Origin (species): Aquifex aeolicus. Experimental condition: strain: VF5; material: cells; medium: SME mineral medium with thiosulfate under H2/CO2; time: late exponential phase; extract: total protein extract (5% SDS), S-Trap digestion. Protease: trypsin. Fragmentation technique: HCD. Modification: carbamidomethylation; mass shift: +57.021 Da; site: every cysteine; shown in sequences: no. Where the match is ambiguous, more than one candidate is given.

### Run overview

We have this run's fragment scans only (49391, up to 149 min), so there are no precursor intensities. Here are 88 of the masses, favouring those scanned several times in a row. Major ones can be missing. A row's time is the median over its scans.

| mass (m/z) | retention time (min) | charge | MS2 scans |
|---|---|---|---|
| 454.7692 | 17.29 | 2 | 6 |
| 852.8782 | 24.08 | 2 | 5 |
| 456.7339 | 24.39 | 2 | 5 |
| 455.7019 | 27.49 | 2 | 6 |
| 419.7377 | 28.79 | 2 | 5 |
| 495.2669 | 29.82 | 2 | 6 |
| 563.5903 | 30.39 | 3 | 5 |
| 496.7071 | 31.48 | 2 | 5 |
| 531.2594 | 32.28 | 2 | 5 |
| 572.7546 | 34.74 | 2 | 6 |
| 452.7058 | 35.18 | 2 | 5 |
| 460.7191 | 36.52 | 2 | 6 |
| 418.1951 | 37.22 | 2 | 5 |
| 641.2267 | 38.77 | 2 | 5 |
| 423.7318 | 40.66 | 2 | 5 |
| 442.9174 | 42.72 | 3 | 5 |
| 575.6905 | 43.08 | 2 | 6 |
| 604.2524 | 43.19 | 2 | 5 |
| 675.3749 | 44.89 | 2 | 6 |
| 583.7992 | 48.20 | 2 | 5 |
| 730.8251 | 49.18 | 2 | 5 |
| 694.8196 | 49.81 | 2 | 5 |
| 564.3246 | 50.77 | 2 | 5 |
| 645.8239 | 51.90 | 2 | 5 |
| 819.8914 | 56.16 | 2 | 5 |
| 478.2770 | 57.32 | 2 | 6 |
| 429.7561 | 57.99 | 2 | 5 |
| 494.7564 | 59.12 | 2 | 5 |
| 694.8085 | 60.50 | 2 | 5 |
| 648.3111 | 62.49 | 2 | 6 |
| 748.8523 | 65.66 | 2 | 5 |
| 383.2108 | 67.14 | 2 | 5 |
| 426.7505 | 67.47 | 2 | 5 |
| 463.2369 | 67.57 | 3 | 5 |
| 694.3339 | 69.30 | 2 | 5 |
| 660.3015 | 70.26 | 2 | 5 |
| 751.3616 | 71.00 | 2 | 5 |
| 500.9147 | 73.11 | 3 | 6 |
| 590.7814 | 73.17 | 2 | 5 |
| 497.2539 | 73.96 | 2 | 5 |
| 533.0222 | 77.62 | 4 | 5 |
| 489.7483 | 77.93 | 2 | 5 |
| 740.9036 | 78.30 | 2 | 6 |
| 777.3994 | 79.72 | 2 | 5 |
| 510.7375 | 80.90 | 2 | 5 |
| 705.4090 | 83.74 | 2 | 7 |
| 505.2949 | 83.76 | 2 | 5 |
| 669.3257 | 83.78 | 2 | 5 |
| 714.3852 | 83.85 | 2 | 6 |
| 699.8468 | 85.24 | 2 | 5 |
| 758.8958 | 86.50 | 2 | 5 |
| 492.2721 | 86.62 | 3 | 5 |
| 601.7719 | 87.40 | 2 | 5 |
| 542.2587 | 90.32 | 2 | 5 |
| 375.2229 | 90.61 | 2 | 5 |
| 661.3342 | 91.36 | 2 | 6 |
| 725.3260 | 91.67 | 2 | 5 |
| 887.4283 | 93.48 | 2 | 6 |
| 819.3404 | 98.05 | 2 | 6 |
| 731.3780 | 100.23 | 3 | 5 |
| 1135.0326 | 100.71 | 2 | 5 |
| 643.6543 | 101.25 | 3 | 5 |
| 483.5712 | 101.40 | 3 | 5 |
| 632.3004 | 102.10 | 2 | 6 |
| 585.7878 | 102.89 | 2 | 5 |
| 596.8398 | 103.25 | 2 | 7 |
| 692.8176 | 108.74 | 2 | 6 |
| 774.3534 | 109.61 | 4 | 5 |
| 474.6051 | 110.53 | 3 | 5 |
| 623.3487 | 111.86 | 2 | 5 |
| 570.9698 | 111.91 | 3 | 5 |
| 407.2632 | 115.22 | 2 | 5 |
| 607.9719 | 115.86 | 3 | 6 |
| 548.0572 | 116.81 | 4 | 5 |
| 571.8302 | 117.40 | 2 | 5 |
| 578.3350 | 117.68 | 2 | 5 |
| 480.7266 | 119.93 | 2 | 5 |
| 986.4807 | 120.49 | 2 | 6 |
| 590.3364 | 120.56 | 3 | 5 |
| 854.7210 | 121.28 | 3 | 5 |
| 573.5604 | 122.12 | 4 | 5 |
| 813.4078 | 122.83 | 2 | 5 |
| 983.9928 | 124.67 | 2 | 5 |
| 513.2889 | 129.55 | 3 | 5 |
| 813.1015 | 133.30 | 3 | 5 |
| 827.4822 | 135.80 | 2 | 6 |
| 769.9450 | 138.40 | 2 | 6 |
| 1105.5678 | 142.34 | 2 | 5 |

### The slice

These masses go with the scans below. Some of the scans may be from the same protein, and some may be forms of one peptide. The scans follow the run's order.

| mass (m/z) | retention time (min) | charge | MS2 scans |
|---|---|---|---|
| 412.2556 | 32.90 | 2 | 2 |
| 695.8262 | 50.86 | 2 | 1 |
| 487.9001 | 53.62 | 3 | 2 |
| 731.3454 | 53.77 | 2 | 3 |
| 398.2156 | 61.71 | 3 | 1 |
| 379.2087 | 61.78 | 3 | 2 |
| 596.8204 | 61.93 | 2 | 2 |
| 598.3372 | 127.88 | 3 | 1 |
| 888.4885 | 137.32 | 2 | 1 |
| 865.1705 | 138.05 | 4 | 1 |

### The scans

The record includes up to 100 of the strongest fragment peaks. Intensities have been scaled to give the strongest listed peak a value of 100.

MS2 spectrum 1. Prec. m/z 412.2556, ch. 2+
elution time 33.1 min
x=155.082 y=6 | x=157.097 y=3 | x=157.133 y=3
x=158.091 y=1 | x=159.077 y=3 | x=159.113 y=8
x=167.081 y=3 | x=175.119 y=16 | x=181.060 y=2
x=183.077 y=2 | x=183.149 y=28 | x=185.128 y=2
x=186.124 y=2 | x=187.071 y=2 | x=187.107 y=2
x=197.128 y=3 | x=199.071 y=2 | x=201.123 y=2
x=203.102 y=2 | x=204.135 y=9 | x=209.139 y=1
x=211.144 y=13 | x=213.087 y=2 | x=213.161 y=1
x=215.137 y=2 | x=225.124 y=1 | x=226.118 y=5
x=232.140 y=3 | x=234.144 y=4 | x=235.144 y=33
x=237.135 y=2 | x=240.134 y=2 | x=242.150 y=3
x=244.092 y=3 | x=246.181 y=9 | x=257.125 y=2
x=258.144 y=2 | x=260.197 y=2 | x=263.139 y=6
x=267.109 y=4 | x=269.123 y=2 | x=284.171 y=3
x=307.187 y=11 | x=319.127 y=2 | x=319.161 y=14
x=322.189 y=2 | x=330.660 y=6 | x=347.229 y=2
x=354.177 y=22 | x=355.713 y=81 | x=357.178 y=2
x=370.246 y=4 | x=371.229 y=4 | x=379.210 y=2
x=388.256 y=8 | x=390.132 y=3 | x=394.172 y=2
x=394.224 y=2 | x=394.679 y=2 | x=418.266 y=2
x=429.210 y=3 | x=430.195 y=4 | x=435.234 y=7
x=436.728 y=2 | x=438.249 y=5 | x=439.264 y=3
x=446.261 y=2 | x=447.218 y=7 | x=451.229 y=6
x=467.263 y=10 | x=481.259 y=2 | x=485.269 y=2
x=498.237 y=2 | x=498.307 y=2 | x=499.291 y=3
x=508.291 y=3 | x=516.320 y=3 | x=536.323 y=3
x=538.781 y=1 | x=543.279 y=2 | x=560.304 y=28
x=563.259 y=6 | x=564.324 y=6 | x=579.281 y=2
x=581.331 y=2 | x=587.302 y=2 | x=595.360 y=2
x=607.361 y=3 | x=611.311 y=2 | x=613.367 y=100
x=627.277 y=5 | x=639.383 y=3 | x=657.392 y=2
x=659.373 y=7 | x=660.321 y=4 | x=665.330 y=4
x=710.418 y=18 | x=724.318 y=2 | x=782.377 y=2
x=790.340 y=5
Top hit: LPPQQIK (prob. 0.95)
Peak identities: 183.149 a2, 211.144 b2, 226.118 int PQ, 242.150 int QI, 257.125 int QQ, 260.197 y2, 307.187 y5++, 354.177 int PQQ, 355.713 y6++, 370.246 y3-H2O, 371.229 y3-NH3, 388.256 y3, 451.229 int PPQQ, 467.263 int PQQI, 498.307 y4-H2O, 499.291 y4-NH3, 613.367 y5, 710.418 y6

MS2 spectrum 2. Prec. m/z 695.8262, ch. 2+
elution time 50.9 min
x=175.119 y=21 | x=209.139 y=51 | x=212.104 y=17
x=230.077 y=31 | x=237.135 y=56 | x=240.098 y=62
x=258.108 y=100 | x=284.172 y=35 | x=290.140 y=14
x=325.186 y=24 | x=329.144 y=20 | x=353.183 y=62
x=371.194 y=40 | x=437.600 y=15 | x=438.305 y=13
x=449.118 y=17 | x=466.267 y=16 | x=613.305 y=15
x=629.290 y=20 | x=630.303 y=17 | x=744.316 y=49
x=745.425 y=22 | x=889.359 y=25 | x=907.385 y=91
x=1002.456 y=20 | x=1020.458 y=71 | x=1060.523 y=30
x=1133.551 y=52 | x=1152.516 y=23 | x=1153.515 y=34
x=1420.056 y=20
Top hit: EQILYDTEDHK (prob. 0.99)
Peak identities: 240.098 b2-H2O, 258.108 b2, 284.172 y2, 353.183 b3-H2O, 371.194 b3, 466.267 b4-H2O, 629.290 y5, 744.316 y6, 889.359 y7-H2O, 907.385 y7, 1002.456 y8-H2O, 1020.458 y8, 1133.551 y9

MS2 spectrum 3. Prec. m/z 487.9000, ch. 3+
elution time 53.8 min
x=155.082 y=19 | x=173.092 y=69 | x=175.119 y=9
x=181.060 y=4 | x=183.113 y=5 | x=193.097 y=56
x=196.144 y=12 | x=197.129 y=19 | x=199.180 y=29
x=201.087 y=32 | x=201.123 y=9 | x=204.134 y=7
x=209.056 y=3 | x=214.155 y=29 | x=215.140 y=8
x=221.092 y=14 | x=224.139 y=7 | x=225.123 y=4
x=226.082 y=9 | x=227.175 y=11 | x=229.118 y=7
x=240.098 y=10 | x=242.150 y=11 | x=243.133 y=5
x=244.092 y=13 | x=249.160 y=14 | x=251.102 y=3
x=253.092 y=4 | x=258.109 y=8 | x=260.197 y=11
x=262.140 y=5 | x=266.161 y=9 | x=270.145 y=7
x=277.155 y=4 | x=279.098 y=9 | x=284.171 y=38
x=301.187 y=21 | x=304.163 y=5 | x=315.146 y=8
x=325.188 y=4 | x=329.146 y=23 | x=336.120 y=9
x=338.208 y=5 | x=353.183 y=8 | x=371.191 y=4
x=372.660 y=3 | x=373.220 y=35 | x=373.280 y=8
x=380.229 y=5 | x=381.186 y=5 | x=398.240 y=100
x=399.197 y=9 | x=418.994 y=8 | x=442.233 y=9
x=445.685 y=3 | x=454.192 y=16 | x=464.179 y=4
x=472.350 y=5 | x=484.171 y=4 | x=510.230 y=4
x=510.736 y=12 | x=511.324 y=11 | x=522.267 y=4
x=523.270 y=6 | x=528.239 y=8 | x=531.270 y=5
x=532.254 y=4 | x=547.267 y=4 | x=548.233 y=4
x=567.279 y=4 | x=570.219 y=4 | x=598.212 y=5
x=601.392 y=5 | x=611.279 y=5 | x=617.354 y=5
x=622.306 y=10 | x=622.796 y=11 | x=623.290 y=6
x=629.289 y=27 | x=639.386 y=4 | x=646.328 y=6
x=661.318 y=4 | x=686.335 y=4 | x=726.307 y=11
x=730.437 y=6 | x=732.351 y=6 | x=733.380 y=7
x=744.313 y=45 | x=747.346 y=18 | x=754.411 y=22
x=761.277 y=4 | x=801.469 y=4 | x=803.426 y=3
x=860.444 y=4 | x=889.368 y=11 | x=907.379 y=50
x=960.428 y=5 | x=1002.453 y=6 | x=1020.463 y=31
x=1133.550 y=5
Compared with scan 2, this peptide measures about 71.04 Da heavier. Shared peaks include scan 2's y2, y5, y6, y7, y8 and y9. Moved by the same mass: scan 2's b2 to 329.146 (b3 here), b3 to 442.233 (b4 here).
Top hit: AEQILYDTEDHK (prob. 0.99)
Peak identities: 173.092 a2, 201.087 b2, 266.161 y2-H2O, 284.171 y2, 315.146 y5++, 329.146 b3, 353.183 int EQI-H2O, 371.191 int EQI, 372.660 y6++, 381.186 y3-H2O, 399.197 y3, 442.233 b4, 445.685 y7-NH3++, 454.192 y7++, 510.230 y4-H2O, 510.736 y8++, 528.239 y4, 567.279 y9++, 611.279 y5-H2O, 622.306 y10-H2O++, 622.796 y10-NH3++, 629.289 y5, 726.307 y6-H2O, 744.313 y6, 889.368 y7-H2O, 907.379 y7, 1002.453 y8-H2O, 1020.463 y8, 1133.550 y9
Likely interfering peptide: GYDQLPPGK [z=2] - 204.134 y2, 221.092 b2, 301.187 y3, 336.120 b3, 398.240 y4, 464.179 b4, 511.324 y5, 639.386 y6, 754.411 y7

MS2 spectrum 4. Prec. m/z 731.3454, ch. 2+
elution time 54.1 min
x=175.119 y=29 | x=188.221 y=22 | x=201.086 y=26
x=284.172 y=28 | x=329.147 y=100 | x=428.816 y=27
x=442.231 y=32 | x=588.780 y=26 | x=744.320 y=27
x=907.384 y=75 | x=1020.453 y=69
Same neutral mass as scan 3, in a different charge state and at about the same time. The peaks in common include scan 3's b2, b3, b4, y2, y6 and y7.
Top hit: AEQILYDTEDHK (prob. 0.99)
Peak identities: 201.086 b2, 284.172 y2, 329.147 b3, 442.231 b4, 744.320 y6, 907.384 y7

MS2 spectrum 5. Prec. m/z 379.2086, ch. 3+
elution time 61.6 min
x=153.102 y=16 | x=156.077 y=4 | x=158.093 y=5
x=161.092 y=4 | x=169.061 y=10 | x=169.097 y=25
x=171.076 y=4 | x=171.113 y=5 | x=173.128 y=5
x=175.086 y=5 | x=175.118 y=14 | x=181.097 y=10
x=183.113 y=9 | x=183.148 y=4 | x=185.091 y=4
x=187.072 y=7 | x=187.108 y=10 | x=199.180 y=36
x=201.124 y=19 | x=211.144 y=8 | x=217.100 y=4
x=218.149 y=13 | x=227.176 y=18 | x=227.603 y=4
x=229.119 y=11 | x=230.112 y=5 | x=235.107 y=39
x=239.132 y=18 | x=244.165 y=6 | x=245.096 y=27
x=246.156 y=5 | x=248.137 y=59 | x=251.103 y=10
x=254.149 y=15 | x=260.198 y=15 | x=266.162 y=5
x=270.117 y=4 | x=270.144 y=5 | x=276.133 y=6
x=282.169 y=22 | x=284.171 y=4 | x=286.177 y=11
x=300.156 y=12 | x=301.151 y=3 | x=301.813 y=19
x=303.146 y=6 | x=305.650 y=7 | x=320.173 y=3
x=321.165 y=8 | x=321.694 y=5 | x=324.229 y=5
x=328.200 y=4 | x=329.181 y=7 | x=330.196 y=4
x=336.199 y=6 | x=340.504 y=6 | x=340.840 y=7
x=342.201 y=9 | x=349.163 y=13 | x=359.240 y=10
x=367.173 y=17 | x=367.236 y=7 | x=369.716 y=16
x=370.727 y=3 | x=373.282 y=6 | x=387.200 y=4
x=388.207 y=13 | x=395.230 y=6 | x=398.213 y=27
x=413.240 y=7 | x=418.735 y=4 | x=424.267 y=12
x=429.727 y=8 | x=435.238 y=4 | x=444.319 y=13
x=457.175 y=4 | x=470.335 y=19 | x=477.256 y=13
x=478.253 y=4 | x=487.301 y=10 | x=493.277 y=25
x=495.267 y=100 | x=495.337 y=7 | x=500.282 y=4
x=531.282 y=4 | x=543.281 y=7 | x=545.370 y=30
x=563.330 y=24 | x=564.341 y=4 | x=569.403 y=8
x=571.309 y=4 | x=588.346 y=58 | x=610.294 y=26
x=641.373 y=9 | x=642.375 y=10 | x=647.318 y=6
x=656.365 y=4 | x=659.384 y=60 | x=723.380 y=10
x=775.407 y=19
Top hit: EGILLDPGGHK (prob. 0.99)
Peak identities: 169.061 b2-H2O, 187.072 b2, 248.137 y5++, 266.162 y2-H2O, 284.171 y2, 300.156 b3, 305.650 y6++, 342.201 int LLD, 349.163 int PGGH, 395.230 b4-H2O, 398.213 y4, 413.240 b4, 418.735 y8++, 495.267 y5, 610.294 y6, 723.380 y7

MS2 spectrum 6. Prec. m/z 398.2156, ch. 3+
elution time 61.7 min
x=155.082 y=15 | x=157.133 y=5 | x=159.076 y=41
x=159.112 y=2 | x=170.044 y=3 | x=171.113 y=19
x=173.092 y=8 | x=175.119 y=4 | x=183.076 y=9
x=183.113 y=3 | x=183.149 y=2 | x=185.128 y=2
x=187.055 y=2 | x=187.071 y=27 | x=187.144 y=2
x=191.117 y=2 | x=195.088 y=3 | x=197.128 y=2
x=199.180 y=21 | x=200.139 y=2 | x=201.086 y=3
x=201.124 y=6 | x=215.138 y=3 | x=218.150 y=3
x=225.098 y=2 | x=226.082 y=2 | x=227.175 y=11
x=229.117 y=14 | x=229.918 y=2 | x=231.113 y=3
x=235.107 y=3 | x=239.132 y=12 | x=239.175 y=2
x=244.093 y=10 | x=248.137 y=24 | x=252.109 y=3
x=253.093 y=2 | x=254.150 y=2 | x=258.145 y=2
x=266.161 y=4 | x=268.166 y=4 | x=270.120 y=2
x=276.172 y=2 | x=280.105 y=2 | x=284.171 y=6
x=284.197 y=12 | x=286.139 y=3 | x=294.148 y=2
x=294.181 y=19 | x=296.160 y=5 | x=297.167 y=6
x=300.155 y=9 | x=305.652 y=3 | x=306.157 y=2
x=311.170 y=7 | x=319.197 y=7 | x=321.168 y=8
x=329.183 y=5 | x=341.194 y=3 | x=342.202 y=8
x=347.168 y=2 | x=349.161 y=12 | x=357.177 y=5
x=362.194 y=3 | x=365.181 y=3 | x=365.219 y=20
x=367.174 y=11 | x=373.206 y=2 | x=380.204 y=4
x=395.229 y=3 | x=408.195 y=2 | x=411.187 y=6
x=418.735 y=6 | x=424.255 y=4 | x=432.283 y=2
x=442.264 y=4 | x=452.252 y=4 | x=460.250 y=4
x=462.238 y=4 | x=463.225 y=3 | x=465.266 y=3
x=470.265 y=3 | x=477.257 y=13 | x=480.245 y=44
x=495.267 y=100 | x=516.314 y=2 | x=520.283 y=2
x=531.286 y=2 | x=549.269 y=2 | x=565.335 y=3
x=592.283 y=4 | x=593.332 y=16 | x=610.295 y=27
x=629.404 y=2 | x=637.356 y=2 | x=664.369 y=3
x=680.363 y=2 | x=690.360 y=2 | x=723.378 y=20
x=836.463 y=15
Relative to scan 5, this peptide measures about 57.02 Da heavier. Recurring here: scan 5's y2, y5, y5++, y6, y6++, y7 and y8++. Moved by the same mass: that scan's b2 to 244.093 (b3 here), b3 to 357.177 (b4 here), b4 to 470.265 (b5 here).
Top hit: GEGILLDPGGHK (prob. 0.99)
Peak identities: 159.076 a2, 187.071 b2, 226.082 b3-H2O, 244.093 b3, 248.137 y5++, 252.109 int GGH, 266.161 y2-H2O, 284.171 y2, 284.197 int GIL, 300.155 int EGI, 305.652 y6++, 329.183 a4, 341.194 y3, 342.202 int LLD, 349.161 int PGGH, 357.177 b4, 362.194 y7++, 380.204 y4-H2O, 418.735 y8++, 442.264 a5, 452.252 b5-H2O, 470.265 b5, 495.267 y5, 565.335 b6-H2O, 592.283 y6-H2O, 610.295 y6, 680.363 b7-H2O, 723.378 y7, 836.463 y8
Likely interfering peptide: EALDAFK [z=2] - 201.086 b2, 294.181 y2, 365.219 y3, 480.245 y4, 593.332 y5, 664.369 y6

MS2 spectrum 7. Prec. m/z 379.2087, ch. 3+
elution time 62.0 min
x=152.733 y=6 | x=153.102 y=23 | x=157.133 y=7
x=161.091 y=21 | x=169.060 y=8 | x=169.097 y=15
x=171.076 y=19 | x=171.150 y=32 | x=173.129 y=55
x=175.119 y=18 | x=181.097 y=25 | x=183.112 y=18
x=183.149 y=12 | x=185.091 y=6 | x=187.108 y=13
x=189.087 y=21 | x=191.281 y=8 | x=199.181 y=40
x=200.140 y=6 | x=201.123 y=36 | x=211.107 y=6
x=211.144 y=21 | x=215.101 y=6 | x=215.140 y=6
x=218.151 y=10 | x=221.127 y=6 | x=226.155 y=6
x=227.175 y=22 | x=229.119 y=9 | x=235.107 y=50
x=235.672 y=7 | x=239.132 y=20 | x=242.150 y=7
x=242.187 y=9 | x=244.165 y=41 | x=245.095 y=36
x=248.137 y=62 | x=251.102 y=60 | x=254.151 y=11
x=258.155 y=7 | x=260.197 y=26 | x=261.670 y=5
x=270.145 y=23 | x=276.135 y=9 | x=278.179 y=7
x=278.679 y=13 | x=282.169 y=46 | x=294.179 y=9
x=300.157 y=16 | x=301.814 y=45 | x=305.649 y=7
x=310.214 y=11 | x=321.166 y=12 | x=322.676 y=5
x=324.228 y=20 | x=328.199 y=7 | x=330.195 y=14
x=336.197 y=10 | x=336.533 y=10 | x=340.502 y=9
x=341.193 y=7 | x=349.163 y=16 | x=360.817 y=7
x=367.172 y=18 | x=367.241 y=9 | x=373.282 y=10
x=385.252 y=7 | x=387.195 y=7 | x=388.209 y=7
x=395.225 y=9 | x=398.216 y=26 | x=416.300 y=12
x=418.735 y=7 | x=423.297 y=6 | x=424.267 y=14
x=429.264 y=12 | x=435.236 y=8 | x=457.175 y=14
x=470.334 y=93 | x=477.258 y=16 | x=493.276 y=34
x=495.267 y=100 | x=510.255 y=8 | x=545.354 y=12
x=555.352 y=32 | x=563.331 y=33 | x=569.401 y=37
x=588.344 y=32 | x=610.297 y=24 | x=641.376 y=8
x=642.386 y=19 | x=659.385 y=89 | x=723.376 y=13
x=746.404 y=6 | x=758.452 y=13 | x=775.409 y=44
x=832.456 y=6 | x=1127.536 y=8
The same precursor as scan 5 and at about the same time. Shared peaks include scan 5's b3, y4, y5, y5++, y6, y6++, y7 and y8++.
Top hit: EGILLDPGGHK (prob. 0.90)
Peak identities: 169.060 b2-H2O, 248.137 y5++, 300.157 b3, 305.649 y6++, 341.193 y3, 395.225 b4-H2O, 398.216 y4, 418.735 y8++, 495.267 y5, 610.297 y6, 723.376 y7

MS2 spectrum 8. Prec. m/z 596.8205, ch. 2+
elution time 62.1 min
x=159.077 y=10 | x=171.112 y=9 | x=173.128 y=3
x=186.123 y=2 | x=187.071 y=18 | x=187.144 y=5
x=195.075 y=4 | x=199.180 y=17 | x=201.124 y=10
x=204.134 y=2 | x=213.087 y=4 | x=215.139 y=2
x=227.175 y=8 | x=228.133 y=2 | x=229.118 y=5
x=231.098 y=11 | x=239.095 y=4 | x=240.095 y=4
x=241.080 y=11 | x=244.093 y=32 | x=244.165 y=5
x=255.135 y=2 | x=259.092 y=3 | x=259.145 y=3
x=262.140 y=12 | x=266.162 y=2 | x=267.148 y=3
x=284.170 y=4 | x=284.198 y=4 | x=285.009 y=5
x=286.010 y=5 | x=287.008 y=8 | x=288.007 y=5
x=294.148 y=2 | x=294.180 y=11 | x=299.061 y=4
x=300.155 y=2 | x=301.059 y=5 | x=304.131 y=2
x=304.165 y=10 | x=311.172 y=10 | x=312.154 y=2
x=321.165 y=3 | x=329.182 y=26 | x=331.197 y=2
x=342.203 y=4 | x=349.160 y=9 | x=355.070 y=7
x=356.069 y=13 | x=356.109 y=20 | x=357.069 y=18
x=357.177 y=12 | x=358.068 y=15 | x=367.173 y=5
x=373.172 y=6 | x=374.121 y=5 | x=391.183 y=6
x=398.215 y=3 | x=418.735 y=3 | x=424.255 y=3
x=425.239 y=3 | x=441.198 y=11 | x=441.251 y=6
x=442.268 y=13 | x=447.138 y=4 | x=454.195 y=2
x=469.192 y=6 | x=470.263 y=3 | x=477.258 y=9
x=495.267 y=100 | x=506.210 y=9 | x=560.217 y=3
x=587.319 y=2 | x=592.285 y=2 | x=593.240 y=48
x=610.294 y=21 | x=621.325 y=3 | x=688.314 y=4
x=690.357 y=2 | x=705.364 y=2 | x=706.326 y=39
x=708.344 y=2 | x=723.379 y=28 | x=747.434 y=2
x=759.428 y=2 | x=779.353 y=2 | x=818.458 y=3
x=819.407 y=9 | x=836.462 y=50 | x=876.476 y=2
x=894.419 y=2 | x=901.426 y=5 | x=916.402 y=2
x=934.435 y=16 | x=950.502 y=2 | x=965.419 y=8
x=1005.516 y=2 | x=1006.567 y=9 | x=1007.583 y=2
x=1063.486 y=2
Same neutral mass as scan 6, in a different charge state and at about the same time. The peaks in common include that scan's b4, b5, y2, y5, y6, y7, y8 and y8++.
Top hit: GEGILLDPGGHK (prob. 0.99)
Peak identities: 159.077 a2, 187.071 b2, 244.093 b3, 266.162 y2-H2O, 267.148 y2-NH3, 284.170 y2, 284.198 int GIL, 300.155 int EGI, 329.182 a4, 342.203 int LLD, 349.160 int PGGH, 357.177 b4, 398.215 y4, 418.735 y8++, 442.268 a5, 470.263 b5, 495.267 y5, 592.285 y6-H2O, 610.294 y6, 705.364 y7-H2O, 723.379 y7, 818.458 y8-H2O, 836.462 y8, 1006.567 y10

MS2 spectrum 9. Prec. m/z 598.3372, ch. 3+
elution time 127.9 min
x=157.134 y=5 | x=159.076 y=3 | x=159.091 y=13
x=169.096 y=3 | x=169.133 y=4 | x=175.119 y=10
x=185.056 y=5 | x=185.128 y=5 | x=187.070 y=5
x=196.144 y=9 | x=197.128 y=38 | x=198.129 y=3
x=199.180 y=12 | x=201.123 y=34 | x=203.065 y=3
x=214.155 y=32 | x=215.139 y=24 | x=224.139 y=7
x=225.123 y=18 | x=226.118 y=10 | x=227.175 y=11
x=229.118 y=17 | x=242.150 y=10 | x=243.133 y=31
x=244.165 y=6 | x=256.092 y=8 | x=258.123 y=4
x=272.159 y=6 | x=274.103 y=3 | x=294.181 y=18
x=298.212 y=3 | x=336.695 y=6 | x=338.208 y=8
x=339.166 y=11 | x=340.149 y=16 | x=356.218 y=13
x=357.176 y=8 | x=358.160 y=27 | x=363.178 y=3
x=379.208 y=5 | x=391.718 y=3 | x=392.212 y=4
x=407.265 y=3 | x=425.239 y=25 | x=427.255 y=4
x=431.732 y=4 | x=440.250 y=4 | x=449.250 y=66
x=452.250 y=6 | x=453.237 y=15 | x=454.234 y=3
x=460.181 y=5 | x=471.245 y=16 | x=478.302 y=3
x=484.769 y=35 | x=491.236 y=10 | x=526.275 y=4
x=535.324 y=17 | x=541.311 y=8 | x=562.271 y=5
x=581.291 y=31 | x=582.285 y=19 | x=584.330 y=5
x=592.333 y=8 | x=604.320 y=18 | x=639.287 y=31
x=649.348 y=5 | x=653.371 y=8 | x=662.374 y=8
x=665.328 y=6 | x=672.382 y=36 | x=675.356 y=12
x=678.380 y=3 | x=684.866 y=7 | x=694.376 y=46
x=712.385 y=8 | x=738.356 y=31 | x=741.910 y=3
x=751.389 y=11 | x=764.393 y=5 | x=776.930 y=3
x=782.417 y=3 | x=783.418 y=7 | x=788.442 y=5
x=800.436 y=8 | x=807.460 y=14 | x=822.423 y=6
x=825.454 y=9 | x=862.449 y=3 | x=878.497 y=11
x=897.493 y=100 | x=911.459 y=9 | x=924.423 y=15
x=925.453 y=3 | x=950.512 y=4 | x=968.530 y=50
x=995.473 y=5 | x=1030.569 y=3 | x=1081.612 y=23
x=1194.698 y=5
Top hit: QLDIEIIAPQHGAIFK (prob. 0.99)
Peak identities: 157.134 int IA-CO, 169.096 int AP, 185.128 int IA, 199.180 int II-CO, 201.123 int LD-CO, 214.155 a2, 215.139 int IE-CO, 224.139 b2-H2O, 225.123 b2-NH3, 226.118 int PQ, 227.175 int II, 229.118 int LD, 242.150 b2, 243.133 int IE, 294.181 y2, 298.212 int IIA, 336.695 y6++, 338.208 int IEI-H2O, 339.166 b3-H2O, 340.149 b3-NH3, 356.218 int IEI, 357.176 b3, 358.160 int DIE, 363.178 int PQH, 379.208 int HGAI, 392.212 y7-NH3++, 407.265 y3, 427.255 int EIIA, 449.250 y8++, 452.250 b4-H2O, 453.237 b4-NH3, 471.245 int LDIE, 478.302 y4, 484.769 y9++, 491.236 int PQHGA, 535.324 y5, 541.311 y10++, 581.291 b5-H2O, 592.333 precursor-H2O+++, 604.320 int PQHGAI, 649.348 b12-H2O++, 653.371 y12-H2O++, 662.374 y12++, 672.382 y6, 684.866 b13-H2O++, 694.376 b6-H2O, 712.385 b6, 783.418 y7-NH3, 800.436 y7, 807.460 b7-H2O, 878.497 b8-H2O, 897.493 y8, 968.530 y9, 1081.612 y10, 1194.698 y11

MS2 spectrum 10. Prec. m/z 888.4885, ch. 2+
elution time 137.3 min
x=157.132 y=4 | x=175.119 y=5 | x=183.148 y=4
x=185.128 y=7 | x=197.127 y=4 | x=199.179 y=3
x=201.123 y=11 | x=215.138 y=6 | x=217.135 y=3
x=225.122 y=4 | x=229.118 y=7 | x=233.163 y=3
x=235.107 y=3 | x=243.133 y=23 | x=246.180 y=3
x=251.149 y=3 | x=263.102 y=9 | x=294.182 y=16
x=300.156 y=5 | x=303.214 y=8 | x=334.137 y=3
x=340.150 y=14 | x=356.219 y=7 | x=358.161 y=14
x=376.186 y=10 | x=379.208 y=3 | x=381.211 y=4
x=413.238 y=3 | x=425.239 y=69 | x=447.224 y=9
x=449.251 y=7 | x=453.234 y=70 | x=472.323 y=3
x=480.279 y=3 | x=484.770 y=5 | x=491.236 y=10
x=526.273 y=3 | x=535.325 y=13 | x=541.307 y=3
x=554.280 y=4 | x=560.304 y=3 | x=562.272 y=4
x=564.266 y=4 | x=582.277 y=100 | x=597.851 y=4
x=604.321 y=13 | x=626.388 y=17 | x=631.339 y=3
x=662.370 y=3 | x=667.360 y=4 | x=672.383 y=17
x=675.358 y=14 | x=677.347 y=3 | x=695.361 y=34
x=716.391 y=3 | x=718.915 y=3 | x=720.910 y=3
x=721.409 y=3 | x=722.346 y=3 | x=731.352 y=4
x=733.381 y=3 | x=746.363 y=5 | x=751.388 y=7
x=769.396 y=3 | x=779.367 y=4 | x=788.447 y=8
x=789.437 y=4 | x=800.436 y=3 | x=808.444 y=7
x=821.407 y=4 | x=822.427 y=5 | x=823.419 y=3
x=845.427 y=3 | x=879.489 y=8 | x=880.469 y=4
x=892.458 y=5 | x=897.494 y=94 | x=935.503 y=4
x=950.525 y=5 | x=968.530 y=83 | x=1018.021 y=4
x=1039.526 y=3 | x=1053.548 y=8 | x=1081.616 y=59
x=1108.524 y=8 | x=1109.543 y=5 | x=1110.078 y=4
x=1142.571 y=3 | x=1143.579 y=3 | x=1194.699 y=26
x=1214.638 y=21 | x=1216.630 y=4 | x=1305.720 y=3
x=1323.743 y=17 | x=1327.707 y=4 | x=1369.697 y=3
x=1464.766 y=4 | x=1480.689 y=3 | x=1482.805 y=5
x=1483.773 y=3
Relative to scan 9, this peptide measures about 17.03 Da lighter. Shared peaks include that scan's y8, y8++, y9, y9++, y10, y10++, y11 and y12++. Shifted by that mass: scan 9's b2 to 225.122, b3 to 340.150, b6 to 695.361.
Top hit: [Gln->pyro-Glu]-QLDIEIIAPQHGAIFK (prob. 0.99)
Peak identities: 157.132 int IA-CO, 185.128 int IA, 197.127 a2, 201.123 int LD-CO, 215.138 int IE-CO, 225.122 b2, 229.118 int LD, 243.133 int IE, 294.182 y2, 340.150 b3, 356.219 int IEI, 358.161 int DIE, 379.208 int HGAI, 425.239 a4, 449.251 y8++, 453.234 b4, 484.770 y9++, 491.236 int PQHGA, 535.325 y5, 541.307 y10++, 554.280 a5, 564.266 b5-H2O, 582.277 b5, 597.851 y11++, 604.321 int PQHGAI, 662.370 y12++, 672.383 y6, 677.347 b6-H2O, 695.361 b6, 718.915 y13++, 733.381 b14-NH3++, 800.436 y7, 808.444 b7, 879.489 b8, 880.469 y8-NH3, 897.494 y8, 968.530 y9, 1081.616 y10, 1194.699 y11, 1305.720 y12-H2O, 1323.743 y12, 1369.697 b13, 1482.805 b14
Likely interfering peptide: FDIALAVEADGVHLPEQSFPPSVVK [z=3] - 246.180 y2, 263.102 b2, 376.186 b3, 447.224 b4, 560.304 b5, 626.388 y6, 1214.638 y11

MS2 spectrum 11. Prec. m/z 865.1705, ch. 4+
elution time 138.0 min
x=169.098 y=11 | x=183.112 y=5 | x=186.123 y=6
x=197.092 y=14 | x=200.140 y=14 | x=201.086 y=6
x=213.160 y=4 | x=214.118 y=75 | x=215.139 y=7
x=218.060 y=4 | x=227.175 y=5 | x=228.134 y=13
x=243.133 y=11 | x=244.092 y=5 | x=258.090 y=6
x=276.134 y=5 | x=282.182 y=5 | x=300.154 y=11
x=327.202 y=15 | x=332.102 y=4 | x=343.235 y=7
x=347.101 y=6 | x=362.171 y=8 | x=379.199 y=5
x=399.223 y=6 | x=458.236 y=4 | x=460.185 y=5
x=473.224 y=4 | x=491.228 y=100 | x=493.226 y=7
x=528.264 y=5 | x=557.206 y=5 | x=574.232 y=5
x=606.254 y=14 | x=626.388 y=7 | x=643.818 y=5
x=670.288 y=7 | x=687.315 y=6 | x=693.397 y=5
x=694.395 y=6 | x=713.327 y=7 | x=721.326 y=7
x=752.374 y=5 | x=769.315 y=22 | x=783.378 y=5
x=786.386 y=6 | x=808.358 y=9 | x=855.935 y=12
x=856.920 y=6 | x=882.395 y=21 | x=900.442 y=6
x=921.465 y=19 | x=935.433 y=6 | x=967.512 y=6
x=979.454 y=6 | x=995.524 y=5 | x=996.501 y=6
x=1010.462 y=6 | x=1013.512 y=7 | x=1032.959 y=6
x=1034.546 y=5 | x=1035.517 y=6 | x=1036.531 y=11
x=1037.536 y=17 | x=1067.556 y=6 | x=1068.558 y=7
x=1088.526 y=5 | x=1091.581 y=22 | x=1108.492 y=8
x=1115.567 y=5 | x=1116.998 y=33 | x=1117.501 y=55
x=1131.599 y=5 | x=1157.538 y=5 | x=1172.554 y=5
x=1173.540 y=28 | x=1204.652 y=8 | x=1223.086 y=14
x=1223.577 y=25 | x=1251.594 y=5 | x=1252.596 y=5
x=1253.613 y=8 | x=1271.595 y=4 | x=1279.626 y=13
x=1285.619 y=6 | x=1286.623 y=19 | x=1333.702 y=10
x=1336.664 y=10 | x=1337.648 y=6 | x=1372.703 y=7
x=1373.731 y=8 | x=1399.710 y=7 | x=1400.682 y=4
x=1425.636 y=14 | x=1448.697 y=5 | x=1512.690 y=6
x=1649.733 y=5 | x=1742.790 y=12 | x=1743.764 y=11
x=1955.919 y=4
Top hit: VNLNGCELLVLPAHFMHSPGNFQLYDPCSK (prob. 0.99)
Peak identities: 169.098 int PA, 186.123 a2, 197.092 b2-NH3, 200.140 int NL-CO, 213.160 int LV, 214.118 b2, 215.139 int EL-CO, 218.060 int GC, 227.175 int LL, 228.134 int NL, 243.133 int EL, 258.090 int PC, 276.134 int FQ, 282.182 int LPA, 327.202 b3, 332.102 int NGC, 347.101 int GCE, 460.185 int GCEL, 473.224 y4-H2O, 491.228 y4, 606.254 y5, 713.327 y12++, 721.326 int PAHFMH, 769.315 y6, 882.395 y7, 900.442 b8, 996.501 b9-NH3, 1010.462 y8, 1013.512 b9, 1032.959 y17++, 1108.492 y19-NH3++, 1116.998 y19++, 1117.501 y19++ isotope, 1157.538 y9, 1173.540 y20++, 1223.086 y21++, 1223.577 y21++ isotope, 1271.595 y10, 1279.626 y22++, 1336.664 b24-NH3++, 1400.682 y24++, 1425.636 y12, 1512.690 y13, 1649.733 y14

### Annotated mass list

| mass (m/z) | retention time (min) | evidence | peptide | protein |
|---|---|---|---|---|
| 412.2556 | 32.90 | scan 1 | LPPQQIK | Metallo-beta-lactamase domain-containing protein (O67114) |
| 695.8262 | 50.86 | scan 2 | EQILYDTEDHK | Metallo-beta-lactamase domain-containing protein (O67114) |
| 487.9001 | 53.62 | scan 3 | AEQILYDTEDHK | Metallo-beta-lactamase domain-containing protein (O67114) |
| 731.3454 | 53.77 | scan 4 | AEQILYDTEDHK | Metallo-beta-lactamase domain-containing protein (O67114) |
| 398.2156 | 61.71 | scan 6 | GEGILLDPGGHK | Metallo-beta-lactamase domain-containing protein (O67114) |
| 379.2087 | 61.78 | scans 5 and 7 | EGILLDPGGHK | Metallo-beta-lactamase domain-containing protein (O67114) |
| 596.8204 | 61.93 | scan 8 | GEGILLDPGGHK | Metallo-beta-lactamase domain-containing protein (O67114) |
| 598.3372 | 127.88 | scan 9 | QLDIEIIAPQHGAIFK | Metallo-beta-lactamase domain-containing protein (O67114) |
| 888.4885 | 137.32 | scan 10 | [Gln->pyro-Glu]-QLDIEIIAPQHGAIFK | Metallo-beta-lactamase domain-containing protein (O67114) |
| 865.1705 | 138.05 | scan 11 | VNLNGCELLVLPAHFMHSPGNFQLYDPCSK | Metallo-beta-lactamase domain-containing protein (O67114) |

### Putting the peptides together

- Scans 1, 2, 3, 4, 5, 6, 7, 8, 9, 10 and 11: 7 peptides of Metallo-beta-lactamase domain-containing protein (aq_990, O67114). These scans cover residues 2-13, 37-48, 61-67, 126-155 and 206-221 of its 251 residues.